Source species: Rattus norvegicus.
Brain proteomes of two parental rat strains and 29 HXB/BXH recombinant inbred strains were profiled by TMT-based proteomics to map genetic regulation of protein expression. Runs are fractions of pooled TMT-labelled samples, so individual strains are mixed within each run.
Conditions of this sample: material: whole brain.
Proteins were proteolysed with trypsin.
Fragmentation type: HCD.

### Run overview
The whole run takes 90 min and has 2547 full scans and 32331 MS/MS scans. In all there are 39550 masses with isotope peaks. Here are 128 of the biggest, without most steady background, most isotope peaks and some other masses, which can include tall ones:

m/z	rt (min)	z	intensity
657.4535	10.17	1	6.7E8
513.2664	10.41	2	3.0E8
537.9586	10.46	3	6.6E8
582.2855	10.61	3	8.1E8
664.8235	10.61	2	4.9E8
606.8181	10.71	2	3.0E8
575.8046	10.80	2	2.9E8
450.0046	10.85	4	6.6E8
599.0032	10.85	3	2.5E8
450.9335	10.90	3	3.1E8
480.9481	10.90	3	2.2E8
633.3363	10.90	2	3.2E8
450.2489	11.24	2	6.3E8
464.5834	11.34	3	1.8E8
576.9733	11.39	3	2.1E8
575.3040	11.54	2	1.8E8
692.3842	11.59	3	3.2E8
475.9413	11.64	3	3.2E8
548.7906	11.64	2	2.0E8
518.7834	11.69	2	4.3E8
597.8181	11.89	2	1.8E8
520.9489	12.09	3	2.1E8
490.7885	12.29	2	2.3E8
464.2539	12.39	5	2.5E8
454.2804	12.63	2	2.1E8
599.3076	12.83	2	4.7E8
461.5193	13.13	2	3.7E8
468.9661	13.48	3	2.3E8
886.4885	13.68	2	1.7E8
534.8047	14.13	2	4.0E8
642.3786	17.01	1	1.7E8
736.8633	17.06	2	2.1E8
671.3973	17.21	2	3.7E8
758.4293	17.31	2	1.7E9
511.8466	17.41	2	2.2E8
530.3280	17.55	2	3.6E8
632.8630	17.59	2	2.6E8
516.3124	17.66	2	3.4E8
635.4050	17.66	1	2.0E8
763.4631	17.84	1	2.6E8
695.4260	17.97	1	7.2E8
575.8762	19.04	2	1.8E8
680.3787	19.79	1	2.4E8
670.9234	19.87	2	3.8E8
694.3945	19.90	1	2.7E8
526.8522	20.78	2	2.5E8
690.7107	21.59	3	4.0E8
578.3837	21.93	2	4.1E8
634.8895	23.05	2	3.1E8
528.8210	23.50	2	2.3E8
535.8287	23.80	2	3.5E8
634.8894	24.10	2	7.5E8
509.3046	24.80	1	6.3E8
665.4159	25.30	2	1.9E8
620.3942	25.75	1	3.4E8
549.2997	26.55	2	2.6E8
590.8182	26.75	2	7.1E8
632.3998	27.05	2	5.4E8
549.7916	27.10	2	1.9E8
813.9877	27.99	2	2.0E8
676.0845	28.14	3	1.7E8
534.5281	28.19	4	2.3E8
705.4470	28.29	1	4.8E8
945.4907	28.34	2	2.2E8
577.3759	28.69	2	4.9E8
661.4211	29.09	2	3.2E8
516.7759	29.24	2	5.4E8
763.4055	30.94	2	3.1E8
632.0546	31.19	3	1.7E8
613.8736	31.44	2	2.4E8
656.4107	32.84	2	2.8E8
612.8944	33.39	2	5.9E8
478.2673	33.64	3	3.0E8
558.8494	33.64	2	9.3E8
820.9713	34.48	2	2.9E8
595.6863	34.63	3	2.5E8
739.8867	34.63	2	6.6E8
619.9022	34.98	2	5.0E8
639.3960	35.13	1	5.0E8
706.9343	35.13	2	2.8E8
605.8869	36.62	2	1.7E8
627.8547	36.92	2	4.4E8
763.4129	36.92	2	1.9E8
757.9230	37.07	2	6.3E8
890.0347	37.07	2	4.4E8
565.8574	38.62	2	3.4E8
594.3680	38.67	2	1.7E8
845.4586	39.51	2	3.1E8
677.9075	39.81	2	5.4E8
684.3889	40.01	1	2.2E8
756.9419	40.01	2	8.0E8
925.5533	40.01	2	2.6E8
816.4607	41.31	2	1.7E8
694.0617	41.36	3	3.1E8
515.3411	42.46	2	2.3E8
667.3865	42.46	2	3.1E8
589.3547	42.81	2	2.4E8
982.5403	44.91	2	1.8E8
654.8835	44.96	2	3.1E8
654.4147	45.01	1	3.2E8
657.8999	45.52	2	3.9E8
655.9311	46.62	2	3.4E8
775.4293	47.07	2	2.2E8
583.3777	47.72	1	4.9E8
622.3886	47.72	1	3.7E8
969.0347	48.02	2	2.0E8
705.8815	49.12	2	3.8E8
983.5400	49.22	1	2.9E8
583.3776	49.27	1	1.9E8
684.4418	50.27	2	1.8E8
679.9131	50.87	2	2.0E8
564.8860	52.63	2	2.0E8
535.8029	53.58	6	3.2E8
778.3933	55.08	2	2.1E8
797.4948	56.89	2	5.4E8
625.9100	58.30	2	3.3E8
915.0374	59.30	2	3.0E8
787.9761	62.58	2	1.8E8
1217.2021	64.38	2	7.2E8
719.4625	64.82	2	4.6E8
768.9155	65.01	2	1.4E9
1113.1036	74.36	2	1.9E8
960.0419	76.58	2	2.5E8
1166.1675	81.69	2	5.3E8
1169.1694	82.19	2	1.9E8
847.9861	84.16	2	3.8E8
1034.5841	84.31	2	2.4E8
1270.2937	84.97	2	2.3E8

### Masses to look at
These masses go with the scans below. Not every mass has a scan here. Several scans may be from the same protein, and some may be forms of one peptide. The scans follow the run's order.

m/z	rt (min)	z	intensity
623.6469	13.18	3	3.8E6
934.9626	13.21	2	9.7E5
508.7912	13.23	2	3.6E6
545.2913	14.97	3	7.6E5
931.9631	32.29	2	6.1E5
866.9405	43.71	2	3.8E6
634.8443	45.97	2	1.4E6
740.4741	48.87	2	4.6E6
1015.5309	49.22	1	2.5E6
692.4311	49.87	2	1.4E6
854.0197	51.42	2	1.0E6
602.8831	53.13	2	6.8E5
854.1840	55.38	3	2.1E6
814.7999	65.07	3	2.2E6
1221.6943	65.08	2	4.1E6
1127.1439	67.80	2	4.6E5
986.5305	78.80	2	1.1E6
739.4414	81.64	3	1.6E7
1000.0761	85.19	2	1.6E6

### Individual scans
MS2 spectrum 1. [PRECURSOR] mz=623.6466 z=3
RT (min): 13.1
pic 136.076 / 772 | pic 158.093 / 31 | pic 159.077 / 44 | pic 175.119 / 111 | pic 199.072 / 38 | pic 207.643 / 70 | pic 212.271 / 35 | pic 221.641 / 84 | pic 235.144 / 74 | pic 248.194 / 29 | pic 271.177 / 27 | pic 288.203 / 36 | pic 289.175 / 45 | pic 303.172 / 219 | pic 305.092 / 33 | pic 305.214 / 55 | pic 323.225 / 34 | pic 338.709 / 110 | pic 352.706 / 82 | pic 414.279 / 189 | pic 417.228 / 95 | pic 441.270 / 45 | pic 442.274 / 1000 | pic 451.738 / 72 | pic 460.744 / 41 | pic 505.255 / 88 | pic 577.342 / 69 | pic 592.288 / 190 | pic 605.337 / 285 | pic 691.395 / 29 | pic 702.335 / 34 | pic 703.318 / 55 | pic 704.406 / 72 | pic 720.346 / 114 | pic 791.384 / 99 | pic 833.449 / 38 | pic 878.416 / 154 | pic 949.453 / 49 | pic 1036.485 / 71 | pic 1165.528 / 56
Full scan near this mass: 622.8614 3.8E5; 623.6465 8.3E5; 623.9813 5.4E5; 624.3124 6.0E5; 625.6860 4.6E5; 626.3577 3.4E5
Call: (+304.21)-HYVESASAQSGC(+57.02)LR
Confidence in the match: firm
Alternatives: nothing close
Protein: N-terminal EF-hand calcium-binding protein 1 (Necab1, Q9ESB5)
Assignments:
136.076 Y immonium
158.093 y1-NH3
159.077 int. SA
175.119 y1
221.641 b1++
271.177 y2-NH3
288.203 y2
303.172 b2++
305.092 int. SGC(+57.02)
305.214 intact tag
352.706 b3++
414.279 a1
417.228 b4++
442.274 b1
451.738 b5-H2O++
460.744 b5++
505.255 y4
577.342 a2
592.288 y5
605.337 b2
702.335 y6-H2O
703.318 y6-NH3
704.406 b3
720.346 y6
791.384 y7
833.449 b4
878.416 y8
949.453 y9
1036.485 y10
1165.528 y11

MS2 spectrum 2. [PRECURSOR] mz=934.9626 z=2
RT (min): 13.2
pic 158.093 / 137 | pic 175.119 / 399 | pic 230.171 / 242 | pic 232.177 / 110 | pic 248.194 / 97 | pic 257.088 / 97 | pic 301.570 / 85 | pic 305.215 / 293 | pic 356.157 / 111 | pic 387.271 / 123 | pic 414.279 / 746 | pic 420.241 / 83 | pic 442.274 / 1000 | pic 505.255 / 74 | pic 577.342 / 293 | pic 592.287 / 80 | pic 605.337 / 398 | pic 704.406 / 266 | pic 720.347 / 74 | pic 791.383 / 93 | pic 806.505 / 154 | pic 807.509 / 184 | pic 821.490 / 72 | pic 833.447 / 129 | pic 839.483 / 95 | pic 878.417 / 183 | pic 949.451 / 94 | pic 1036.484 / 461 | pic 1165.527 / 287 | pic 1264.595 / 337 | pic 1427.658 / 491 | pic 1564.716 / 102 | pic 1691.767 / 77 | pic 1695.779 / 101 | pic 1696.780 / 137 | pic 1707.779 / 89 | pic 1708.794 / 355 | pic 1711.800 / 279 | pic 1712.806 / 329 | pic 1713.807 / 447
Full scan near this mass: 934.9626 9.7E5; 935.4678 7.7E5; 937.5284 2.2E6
Same neutral mass as scan 1, in a different charge state and at about the same time. The peaks in common include that scan's y4, y5, y6, y7, y8, y9, y10 and y11.
Call: (+304.21)-HYVESASAQSGC(+57.02)LR
Confidence in the match: firm
Alternatives: nothing close
Protein: N-terminal EF-hand calcium-binding protein 1 (Necab1, Q9ESB5)
Assignments:
158.093 y1-NH3
175.119 y1
305.215 intact tag
414.279 a1
442.274 b1
505.255 y4
577.342 a2
592.287 y5
605.337 b2
704.406 b3
720.347 y6
791.383 y7
833.447 b4
878.417 y8
949.451 y9
1036.484 y10
1165.527 y11
1264.595 y12
1427.658 y13
1564.716 b12-NH3

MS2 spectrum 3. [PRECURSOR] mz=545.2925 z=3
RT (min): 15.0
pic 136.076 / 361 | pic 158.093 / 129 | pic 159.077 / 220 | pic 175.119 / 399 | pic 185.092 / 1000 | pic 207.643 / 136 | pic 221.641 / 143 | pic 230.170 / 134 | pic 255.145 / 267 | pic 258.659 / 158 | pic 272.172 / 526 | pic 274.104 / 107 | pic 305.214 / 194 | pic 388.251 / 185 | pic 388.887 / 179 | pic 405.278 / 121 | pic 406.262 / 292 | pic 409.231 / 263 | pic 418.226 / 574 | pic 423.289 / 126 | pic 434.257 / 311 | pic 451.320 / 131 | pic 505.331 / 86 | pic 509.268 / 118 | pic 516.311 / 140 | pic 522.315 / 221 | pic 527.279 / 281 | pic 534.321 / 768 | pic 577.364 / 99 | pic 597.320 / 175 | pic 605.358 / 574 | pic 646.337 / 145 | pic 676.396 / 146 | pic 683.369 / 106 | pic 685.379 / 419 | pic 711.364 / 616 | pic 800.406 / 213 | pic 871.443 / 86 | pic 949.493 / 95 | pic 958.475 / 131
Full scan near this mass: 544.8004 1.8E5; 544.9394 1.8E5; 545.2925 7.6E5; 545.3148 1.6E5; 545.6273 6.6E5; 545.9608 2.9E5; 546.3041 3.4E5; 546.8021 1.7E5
Call: (+304.21)-TQAASADYLHPR
Confidence in the match: firm
Alternatives: nothing close
Protein: Eukaryotic translation initiation factor 4E nuclear import factor 1 (Eif4enif1, A0A8I6A9M0)
Assignments:
136.076 Y immonium
158.093 y1-NH3
159.077 int. AS
175.119 y1
255.145 y2-NH3
272.172 y2
274.104 int. SAD
305.214 intact tag
406.262 b1
409.231 y3
516.311 b2-H2O
522.315 y4
534.321 b2
577.364 a3
605.358 b3
676.396 b4
685.379 y5
800.406 y6
871.443 y7
949.493 b7
958.475 y8

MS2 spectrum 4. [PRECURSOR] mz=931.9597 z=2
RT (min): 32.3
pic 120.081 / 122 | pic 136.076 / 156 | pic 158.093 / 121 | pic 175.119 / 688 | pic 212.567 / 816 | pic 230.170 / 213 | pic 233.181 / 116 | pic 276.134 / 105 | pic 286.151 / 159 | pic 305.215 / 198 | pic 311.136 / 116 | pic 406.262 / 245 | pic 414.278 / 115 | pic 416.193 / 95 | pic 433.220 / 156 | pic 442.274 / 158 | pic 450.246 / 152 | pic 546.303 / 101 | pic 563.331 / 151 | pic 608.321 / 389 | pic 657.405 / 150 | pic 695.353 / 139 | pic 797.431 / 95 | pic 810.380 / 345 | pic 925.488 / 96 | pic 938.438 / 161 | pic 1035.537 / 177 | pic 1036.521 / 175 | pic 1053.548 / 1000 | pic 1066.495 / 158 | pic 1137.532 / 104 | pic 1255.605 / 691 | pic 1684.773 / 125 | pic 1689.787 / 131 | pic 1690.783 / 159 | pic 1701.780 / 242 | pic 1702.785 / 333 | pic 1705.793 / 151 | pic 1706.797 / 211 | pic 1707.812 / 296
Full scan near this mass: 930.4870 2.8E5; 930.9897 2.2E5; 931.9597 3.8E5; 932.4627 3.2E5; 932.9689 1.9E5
Call: (+304.21)-TSDSDQQAYLFQR
Confidence in the match: good
Alternatives: nothing close
Protein: Optineurin (Optn, Q8R5M4)
Assignments:
120.081 F immonium
136.076 Y immonium
158.093 y1-NH3
175.119 y1
276.134 int. FQ
286.151 y2-NH3
305.215 intact tag
406.262 b1
433.220 y3-NH3
450.246 y3
546.303 y4-NH3
563.331 y4
608.321 b3
695.353 b4
797.431 y6
810.380 b5
925.488 y7
938.438 b6
1036.521 y8-NH3
1053.548 y8
1066.495 b7
1137.532 b8
1255.605 y10

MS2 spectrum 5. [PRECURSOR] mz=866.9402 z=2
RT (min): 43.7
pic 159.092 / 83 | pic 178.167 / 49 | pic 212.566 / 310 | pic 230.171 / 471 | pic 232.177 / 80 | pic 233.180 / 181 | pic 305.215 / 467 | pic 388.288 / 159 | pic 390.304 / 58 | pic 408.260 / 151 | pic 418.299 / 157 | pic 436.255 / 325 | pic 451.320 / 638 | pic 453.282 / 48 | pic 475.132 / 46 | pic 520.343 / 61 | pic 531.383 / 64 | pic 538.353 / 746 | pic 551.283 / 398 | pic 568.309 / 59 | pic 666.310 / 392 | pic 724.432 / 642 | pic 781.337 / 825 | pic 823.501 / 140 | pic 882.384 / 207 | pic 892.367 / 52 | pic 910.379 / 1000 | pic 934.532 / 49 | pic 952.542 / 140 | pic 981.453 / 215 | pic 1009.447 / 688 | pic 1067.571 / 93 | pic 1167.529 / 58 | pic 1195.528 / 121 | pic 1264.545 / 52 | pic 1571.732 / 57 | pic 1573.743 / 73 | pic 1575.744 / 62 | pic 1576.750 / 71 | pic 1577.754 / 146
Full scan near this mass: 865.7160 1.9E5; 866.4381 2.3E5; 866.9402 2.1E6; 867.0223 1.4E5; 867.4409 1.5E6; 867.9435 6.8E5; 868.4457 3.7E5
Call: (+304.21)-MDDDEVWSK(+304.21)
Confidence in the match: firm
Alternatives: nothing close
Protein: Metabotropic glutamate receptor 5 (Grm5, P31424)
Assignments:
159.092 W immonium
305.215 intact tag
408.260 a1
436.255 b1
451.320 y1
475.132 int. DDDE
520.343 y2-H2O
538.353 y2
551.283 b2
666.310 b3
724.432 y3
781.337 b4
823.501 y4
882.384 a5
892.367 b5-H2O
910.379 b5
934.532 y5-H2O
952.542 y5
981.453 a6
1009.447 b6
1067.571 y6
1167.529 a7
1195.528 b7
1264.545 b8-H2O

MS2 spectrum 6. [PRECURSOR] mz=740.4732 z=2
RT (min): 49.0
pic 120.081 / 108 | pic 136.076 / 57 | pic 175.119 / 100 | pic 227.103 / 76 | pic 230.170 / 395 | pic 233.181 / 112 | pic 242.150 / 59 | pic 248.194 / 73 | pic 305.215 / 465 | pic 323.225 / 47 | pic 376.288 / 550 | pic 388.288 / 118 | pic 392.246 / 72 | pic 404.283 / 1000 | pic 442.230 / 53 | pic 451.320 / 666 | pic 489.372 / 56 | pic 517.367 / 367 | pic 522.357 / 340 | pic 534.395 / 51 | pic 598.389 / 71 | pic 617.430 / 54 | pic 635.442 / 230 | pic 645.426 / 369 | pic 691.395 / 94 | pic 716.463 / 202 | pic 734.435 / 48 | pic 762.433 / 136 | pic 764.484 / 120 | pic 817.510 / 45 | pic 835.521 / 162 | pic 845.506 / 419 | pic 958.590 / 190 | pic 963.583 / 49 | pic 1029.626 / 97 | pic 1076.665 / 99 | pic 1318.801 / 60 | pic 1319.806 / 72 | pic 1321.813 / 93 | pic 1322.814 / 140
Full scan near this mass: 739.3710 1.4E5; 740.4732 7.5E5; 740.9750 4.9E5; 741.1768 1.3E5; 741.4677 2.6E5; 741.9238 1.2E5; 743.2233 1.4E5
Call: (+304.21)-VLQAELAK(+304.21)
Confidence in the match: firm
Alternatives: nothing close
Protein: G kinase-anchoring protein 1 (Gkap1, Q5XIG5)
Assignments:
242.150 int. LQ
305.215 intact tag
376.288 a1
404.283 b1
442.230 int. LQAE
451.320 y1
489.372 a2
517.367 b2
522.357 y2
617.430 a3
635.442 y3
645.426 b3
716.463 b4
764.484 y4
817.510 y5-H2O
835.521 y5
845.506 b5
958.590 b6
963.583 y6
1029.626 b7
1076.665 y7

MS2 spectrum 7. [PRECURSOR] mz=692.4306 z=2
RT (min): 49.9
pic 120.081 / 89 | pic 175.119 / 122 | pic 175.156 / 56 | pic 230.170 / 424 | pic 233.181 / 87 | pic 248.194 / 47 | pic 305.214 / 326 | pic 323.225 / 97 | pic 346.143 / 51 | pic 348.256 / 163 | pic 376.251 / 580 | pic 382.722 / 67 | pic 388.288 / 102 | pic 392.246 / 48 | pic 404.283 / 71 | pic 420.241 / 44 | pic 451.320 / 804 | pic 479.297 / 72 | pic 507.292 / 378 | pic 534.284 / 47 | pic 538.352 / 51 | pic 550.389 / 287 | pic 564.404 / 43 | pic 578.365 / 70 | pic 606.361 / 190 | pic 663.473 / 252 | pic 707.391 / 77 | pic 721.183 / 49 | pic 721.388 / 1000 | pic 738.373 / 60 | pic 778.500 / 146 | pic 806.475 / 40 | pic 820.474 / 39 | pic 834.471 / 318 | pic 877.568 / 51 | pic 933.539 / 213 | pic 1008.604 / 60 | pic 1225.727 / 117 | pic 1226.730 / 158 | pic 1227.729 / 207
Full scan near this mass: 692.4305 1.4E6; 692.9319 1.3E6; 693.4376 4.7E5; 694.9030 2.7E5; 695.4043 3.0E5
Call: (+304.21)-AMVDIVK(+304.21)
Confidence in the match: firm
Alternatives: nothing close
Protein: Metabotropic glutamate receptor 5 (Grm5, P31424) (or a close relative)
Assignments:
305.214 intact tag
346.143 int. MVD
348.256 a1
376.251 b1
451.320 y1
479.297 a2
507.292 b2
550.389 y2
578.365 a3
606.361 b3
663.473 y3
721.388 b4
778.500 y4
806.475 a5
834.471 b5
877.568 y5
933.539 b6
1008.604 y6

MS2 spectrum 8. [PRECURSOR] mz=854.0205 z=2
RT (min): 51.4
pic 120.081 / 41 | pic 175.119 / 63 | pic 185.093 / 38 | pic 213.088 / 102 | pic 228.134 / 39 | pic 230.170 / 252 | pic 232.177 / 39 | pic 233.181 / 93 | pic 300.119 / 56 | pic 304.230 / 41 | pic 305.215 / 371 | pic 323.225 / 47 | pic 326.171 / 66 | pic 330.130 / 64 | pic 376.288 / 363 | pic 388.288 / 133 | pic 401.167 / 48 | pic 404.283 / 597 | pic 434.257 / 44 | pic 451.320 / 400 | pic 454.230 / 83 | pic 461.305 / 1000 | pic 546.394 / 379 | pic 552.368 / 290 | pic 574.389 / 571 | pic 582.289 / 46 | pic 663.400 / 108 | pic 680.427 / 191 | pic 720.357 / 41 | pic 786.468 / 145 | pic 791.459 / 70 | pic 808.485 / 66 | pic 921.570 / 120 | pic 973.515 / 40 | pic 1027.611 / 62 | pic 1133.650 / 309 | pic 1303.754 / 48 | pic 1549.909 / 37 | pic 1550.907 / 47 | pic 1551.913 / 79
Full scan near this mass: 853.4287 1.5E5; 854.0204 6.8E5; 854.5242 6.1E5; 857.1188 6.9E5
Call: (+304.21)-VGIPDLQQTK(+304.21)
Confidence in the match: firm
Alternatives: nothing close
Protein: SH3 and multiple ankyrin repeat domains protein 3 (Shank3, Q9JLU4)
Assignments:
185.093 int. PD-CO
213.088 int. PD
305.215 intact tag
326.171 int. IPD
376.288 a1
404.283 b1
451.320 y1
454.230 int. PDLQ
461.305 b2
546.394 a3
552.368 y2
574.389 b3
582.289 int. PDLQQ
663.400 y3-NH3
680.427 y3
786.468 b5
791.459 y4-NH3
808.485 y4
921.570 y5
1027.611 b7
1133.650 y7
1303.754 y9

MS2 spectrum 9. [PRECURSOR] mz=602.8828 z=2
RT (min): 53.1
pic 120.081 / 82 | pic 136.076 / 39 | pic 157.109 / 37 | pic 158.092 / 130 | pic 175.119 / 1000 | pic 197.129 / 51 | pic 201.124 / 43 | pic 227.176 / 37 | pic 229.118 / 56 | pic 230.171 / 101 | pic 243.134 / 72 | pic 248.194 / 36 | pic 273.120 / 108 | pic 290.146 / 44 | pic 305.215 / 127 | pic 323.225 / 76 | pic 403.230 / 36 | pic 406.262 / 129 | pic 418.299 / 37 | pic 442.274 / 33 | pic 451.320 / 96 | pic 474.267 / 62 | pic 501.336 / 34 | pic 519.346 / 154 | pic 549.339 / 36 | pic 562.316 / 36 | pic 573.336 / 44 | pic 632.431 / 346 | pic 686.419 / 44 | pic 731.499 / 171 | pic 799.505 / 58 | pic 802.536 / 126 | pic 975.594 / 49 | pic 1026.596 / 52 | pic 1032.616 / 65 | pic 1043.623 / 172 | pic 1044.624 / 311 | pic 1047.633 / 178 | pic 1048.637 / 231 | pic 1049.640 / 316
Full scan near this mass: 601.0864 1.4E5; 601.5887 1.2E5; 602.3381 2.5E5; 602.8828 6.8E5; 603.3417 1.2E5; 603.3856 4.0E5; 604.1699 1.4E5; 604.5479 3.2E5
Call: (+304.21)-TLLVAIDR
Confidence in the match: firm
Alternatives: nothing close
Protein: SID1 transmembrane family member 2 (Sidt2, D3ZEH5)
Assignments:
157.109 y1-H2O
158.092 y1-NH3
175.119 y1
201.124 int. ID-CO
227.176 int. LL
229.118 int. ID
273.120 y2-NH3
290.146 y2
305.215 intact tag
403.230 y3
406.262 b1
474.267 y4
501.336 b2-H2O
519.346 b2
573.336 y5
632.431 b3
686.419 y6
731.499 b4
799.505 y7
802.536 b5

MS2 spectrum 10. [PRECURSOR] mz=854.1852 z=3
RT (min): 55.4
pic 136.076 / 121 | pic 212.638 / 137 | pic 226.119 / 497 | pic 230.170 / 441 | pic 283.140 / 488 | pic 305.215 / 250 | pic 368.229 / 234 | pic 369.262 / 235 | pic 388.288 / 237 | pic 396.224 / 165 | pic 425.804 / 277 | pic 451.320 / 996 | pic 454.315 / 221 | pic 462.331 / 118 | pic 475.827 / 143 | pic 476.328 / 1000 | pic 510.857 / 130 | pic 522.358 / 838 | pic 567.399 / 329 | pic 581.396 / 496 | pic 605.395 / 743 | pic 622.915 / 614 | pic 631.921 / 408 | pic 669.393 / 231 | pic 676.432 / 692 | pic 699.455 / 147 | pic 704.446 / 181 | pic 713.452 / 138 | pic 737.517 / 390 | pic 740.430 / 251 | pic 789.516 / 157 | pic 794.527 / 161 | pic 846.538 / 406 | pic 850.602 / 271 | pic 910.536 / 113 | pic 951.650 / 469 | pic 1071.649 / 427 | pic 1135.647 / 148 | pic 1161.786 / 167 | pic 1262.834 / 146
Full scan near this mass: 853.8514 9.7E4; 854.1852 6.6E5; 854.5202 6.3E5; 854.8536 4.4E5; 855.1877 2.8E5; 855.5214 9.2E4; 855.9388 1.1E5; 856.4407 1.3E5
Call: (+304.21)-K(+304.21)LTPITYPQGLAM(+15.99)AK(+304.21)
Confidence in the match: firm
Alternatives: nothing close
Protein: Ras-related C3 botulinum toxin substrate 1 (Rac1, Q6RUV5)
Assignments:
136.076 Y immonium
226.119 int. PQ
283.140 int. PQG
305.215 intact tag
369.262 b1++
396.224 int. PQGL
425.804 b2++
451.320 y1
476.328 b3++
522.358 y2
581.396 b5++
605.395 y3-CH4SO
622.915 b6-H2O++
631.921 b6++
669.393 y3
676.432 y4-CH4SO
704.446 b7-H2O++
713.452 b7++
737.517 b1
740.430 y4
789.516 y5-CH4SO
846.538 y6-CH4SO
850.602 b2
910.536 y6
951.650 b3
1071.649 y8-CH4SO
1135.647 y8
1161.786 b5
1262.834 b6

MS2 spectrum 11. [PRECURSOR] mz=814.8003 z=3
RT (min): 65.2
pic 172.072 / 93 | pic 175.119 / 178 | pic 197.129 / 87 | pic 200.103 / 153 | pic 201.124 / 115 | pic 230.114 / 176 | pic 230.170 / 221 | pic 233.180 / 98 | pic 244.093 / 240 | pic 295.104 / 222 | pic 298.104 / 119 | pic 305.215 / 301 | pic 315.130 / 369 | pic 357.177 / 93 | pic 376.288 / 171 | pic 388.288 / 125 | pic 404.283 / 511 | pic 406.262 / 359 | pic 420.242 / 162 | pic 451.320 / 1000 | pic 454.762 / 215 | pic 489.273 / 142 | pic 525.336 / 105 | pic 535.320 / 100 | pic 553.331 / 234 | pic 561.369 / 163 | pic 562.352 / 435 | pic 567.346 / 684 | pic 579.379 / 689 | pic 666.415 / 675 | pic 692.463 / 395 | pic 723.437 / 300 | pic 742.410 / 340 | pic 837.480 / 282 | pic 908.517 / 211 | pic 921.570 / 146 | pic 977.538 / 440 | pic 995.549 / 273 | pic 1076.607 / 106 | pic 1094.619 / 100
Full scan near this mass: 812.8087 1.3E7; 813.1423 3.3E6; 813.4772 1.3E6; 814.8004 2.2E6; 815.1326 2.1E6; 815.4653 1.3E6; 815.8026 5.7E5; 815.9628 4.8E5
Call: (+304.21)-VYVGNASVAQDITQLQK(+304.21)
Confidence in the match: firm
Alternatives: nothing close
Protein: Dual specificity protein phosphatase (Dusp3, A0ABK0LDS2)
Assignments:
172.072 int. GN
200.103 int. AQ
230.114 int. TQ
244.093 int. QD
305.215 intact tag
315.130 int. AQD
357.177 int. QDI
376.288 a1
404.283 b1
451.320 y1
561.369 y2-H2O
562.352 y2-NH3
567.346 b2
579.379 y2
666.415 b3
692.463 y3
723.437 b4
837.480 b5
908.517 b6
921.570 y5
977.538 b7-H2O
995.549 b7
1076.607 b8-H2O
1094.619 b8

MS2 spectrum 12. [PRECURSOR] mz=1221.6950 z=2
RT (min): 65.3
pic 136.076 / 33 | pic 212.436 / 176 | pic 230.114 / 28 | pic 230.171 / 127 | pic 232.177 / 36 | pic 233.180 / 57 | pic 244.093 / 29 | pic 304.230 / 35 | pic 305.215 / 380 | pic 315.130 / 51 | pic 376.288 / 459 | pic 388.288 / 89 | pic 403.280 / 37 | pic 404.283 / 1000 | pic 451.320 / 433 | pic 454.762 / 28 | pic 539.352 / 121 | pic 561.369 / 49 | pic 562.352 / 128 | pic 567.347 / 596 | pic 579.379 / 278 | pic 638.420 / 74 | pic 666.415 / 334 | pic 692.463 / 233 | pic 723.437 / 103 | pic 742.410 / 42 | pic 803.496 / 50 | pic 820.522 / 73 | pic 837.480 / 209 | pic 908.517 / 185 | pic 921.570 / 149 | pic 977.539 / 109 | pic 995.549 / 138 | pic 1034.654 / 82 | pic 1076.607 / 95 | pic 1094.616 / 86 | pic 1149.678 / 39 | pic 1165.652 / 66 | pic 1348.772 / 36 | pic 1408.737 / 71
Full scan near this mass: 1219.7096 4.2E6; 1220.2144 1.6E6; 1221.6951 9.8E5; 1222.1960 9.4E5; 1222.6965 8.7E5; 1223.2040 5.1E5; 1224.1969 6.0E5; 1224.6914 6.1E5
Same neutral mass as scan 11, in a different charge state and at about the same time. The peaks in common include scan 11's b5, b6, b7, b8, y1, y2, y3 and y5.
Call: (+304.21)-VYVGNASVAQDITQLQK(+304.21)
Confidence in the match: firm
Alternatives: nothing close
Protein: Dual specificity protein phosphatase (Dusp3, A0ABK0LDS2)
Assignments:
136.076 Y immonium
230.114 int. TQ
244.093 int. QD
305.215 intact tag
315.130 int. AQD
376.288 a1
404.283 b1
451.320 y1
539.352 a2
561.369 y2-H2O
562.352 y2-NH3
567.347 b2
579.379 y2
638.420 a3
666.415 b3
692.463 y3
723.437 b4
803.496 y4-NH3
820.522 y4
837.480 b5
908.517 b6
921.570 y5
977.539 b7-H2O
995.549 b7
1034.654 y6
1076.607 b8-H2O
1094.616 b8
1149.678 y7
1165.652 b9
1348.772 y9
1408.737 b11

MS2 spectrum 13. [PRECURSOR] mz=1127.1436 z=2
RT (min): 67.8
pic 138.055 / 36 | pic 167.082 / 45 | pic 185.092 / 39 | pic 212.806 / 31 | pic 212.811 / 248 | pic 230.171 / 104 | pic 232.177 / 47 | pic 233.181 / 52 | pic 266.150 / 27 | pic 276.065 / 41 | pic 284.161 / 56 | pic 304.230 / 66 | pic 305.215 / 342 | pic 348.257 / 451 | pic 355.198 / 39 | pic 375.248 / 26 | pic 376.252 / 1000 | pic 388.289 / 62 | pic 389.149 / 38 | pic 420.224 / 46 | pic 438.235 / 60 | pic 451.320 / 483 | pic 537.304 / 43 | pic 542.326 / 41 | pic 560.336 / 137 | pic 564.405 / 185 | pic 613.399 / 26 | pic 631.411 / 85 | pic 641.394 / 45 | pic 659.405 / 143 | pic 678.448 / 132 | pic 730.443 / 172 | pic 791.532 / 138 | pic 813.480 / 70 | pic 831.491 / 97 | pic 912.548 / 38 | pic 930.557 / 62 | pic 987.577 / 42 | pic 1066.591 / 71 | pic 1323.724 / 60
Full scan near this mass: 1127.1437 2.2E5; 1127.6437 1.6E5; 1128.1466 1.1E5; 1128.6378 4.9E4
Call: (+304.21)-APSVATVGSIC(+57.02)DLNLK(+304.21)
Confidence in the match: firm
Alternatives: nothing close
Protein: Filamin B (Flnb, A0A0G2JXT8)
Assignments:
167.082 int. PS-H2O
185.092 int. PS
266.150 int. PSV-H2O
276.065 int. C(+57.02)D
284.161 int. PSV
305.215 intact tag
348.257 a1
355.198 int. PSVA
376.252 b1
389.149 int. IC(+57.02)D
451.320 y1
542.326 b3-H2O
560.336 b3
564.405 y2
631.411 a4
641.394 b4-H2O
659.405 b4
678.448 y3
730.443 b5
791.532 y4
813.480 b6-H2O
831.491 b6
912.548 b7-H2O
930.557 b7
987.577 b8
1066.591 y6
1323.724 y9

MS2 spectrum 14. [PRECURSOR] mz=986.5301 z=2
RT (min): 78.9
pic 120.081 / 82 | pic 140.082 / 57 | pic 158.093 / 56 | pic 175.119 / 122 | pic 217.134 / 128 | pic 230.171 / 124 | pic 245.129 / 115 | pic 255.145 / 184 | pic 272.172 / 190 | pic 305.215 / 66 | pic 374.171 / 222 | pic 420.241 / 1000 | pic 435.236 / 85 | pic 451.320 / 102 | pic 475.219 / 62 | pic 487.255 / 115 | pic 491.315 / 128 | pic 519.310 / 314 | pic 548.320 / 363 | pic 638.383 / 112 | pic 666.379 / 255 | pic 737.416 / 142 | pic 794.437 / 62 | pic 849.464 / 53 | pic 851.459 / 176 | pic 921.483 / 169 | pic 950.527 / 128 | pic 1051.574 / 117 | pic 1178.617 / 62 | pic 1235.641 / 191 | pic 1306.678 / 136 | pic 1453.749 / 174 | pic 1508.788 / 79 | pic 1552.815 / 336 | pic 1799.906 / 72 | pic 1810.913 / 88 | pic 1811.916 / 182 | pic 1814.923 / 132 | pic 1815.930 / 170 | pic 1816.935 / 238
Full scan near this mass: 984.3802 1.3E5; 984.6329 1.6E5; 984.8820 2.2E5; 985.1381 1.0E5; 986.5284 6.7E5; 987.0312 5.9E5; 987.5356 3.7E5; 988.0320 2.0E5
Call: (+304.21)-DVFAGGVTPFELYPR
Confidence in the match: firm
Alternatives: nothing close
Protein: Tectonin beta-propeller repeat containing 2 (Tecpr2, A0ABK0LI88)
Assignments:
120.081 F immonium
158.093 y1-NH3
175.119 y1
217.134 int. PF-CO
245.129 int. PF
255.145 y2-NH3
272.172 y2
305.215 intact tag
374.171 int. PFE
420.241 b1
435.236 y3
475.219 int. TPFE
487.255 int. PFEL
491.315 a2
519.310 b2
548.320 y4
638.383 a3
666.379 b3
737.416 b4
794.437 b5
851.459 b6
921.483 y7
950.527 b7
1051.574 b8
1178.617 y10
1235.641 y11
1306.678 y12
1453.749 y13
1552.815 y14

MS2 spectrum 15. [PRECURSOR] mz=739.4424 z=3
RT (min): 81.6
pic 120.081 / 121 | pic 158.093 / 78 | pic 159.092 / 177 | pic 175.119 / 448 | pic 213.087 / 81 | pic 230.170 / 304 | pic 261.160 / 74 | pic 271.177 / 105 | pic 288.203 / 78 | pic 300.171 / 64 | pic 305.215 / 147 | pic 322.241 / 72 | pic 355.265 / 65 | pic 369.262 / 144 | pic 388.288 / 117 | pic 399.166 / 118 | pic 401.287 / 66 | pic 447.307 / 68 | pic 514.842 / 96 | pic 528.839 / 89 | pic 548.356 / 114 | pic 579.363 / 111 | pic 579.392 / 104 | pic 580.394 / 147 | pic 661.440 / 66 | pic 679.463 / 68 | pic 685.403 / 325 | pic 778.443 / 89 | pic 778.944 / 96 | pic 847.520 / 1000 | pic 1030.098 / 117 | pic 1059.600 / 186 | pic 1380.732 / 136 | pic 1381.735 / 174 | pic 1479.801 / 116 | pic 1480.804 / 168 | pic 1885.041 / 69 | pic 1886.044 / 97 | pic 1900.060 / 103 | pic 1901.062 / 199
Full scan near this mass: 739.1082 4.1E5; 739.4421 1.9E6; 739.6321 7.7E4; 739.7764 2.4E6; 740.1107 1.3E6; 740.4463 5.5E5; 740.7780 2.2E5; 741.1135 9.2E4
Call: (+304.21)-K(+304.21)VGYTPDWIFLLR
Confidence in the match: firm
Alternatives: nothing close
Protein: Clathrin heavy chain 1 (Cltc, P11442)
Assignments:
120.081 F immonium
158.093 y1-NH3
159.092 W immonium
175.119 y1
213.087 int. PD
261.160 int. IF
271.177 y2-NH3
288.203 y2
300.171 int. WI
305.215 intact tag
369.262 b1++
399.166 int. PDW
401.287 y3
447.307 b3++
528.839 b4++
548.356 y4
579.363 b5++
661.440 y5
685.403 b7++
778.443 b8++
778.944 b8++ isotope
847.520 y6
1059.600 y8
1380.732 y11
1381.735 y11 isotope
1479.801 y12
1480.804 y12 isotope

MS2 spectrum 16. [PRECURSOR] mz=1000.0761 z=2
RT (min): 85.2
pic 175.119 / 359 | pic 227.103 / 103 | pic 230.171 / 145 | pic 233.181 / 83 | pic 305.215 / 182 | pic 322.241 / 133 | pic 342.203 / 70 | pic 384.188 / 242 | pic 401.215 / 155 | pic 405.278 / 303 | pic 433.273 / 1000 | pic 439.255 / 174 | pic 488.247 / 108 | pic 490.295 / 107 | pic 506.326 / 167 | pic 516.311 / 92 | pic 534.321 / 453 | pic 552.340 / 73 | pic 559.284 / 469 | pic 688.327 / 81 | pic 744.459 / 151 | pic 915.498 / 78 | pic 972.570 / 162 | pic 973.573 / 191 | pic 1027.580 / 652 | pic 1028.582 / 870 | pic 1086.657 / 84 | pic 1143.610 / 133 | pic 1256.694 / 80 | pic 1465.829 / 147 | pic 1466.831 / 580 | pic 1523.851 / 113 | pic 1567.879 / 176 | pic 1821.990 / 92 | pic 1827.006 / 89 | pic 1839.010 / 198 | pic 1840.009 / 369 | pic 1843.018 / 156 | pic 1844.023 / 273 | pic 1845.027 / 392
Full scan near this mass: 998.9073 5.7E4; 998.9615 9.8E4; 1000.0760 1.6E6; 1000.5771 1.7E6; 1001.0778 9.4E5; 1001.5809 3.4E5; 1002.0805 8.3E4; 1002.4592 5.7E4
Call: (+304.21)-QTPLIDLLLEASPER
Confidence in the match: firm
Alternatives: nothing close
Protein: WD repeat and FYVE domain-containing protein 3 (Wdfy3, A0A8I6A7K7)
Assignments:
175.119 y1
227.103 int. PE
305.215 intact tag
342.203 int. LID
384.188 y3-NH3
401.215 y3
405.278 a1
433.273 b1
439.255 int. PLID
488.247 y4
506.326 a2
516.311 b2-H2O
534.321 b2
552.340 int. PLIDL
559.284 y5
688.327 y6
744.459 b4
972.570 b6
973.573 b6 isotope
1027.580 y9
1465.829 y13

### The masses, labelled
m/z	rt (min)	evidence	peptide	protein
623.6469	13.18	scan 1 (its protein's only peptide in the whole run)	(+304.21)-HYVESASAQSGC(+57.02)LR	Necab1 (rests on one peptide)
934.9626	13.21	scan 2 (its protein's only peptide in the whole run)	(+304.21)-HYVESASAQSGC(+57.02)LR	Necab1 (rests on one peptide)
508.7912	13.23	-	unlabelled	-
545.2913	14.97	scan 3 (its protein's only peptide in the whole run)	(+304.21)-TQAASADYLHPR	Eif4enif1 (rests on one peptide)
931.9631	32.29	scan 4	(+304.21)-TSDSDQQAYLFQR	Optn
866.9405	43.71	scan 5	(+304.21)-MDDDEVWSK(+304.21)	Grm5
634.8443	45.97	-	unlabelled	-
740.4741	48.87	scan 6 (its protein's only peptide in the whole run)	(+304.21)-VLQAELAK(+304.21)	Gkap1 (rests on one peptide)
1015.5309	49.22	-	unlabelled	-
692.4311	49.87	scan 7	(+304.21)-AMVDIVK(+304.21)	Grm5 (or a close relative)
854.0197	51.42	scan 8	(+304.21)-VGIPDLQQTK(+304.21)	Shank3
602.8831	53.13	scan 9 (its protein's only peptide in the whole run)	(+304.21)-TLLVAIDR	Sidt2 (rests on one peptide)
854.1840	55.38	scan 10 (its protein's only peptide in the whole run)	(+304.21)-K(+304.21)LTPITYPQGLAM(+15.99)AK(+304.21)	Rac1 (rests on one peptide)
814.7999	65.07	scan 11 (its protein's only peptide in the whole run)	(+304.21)-VYVGNASVAQDITQLQK(+304.21)	Dusp3 (rests on one peptide)
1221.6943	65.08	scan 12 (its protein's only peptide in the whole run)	(+304.21)-VYVGNASVAQDITQLQK(+304.21)	Dusp3 (rests on one peptide)
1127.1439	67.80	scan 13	(+304.21)-APSVATVGSIC(+57.02)DLNLK(+304.21)	Flnb
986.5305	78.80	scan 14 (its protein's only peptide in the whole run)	(+304.21)-DVFAGGVTPFELYPR	Tecpr2 (rests on one peptide)
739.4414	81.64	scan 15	(+304.21)-K(+304.21)VGYTPDWIFLLR	Cltc
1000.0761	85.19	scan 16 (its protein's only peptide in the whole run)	(+304.21)-QTPLIDLLLEASPER	Wdfy3 (rests on one peptide)

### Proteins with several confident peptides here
- Scans 5 and 7: 2 peptides of Metabotropic glutamate receptor 5 (Grm5, P31424). These scans cover residues 200-206 and 493-501 of its 1203 residues. 1 of the peptides could also come from a close relative.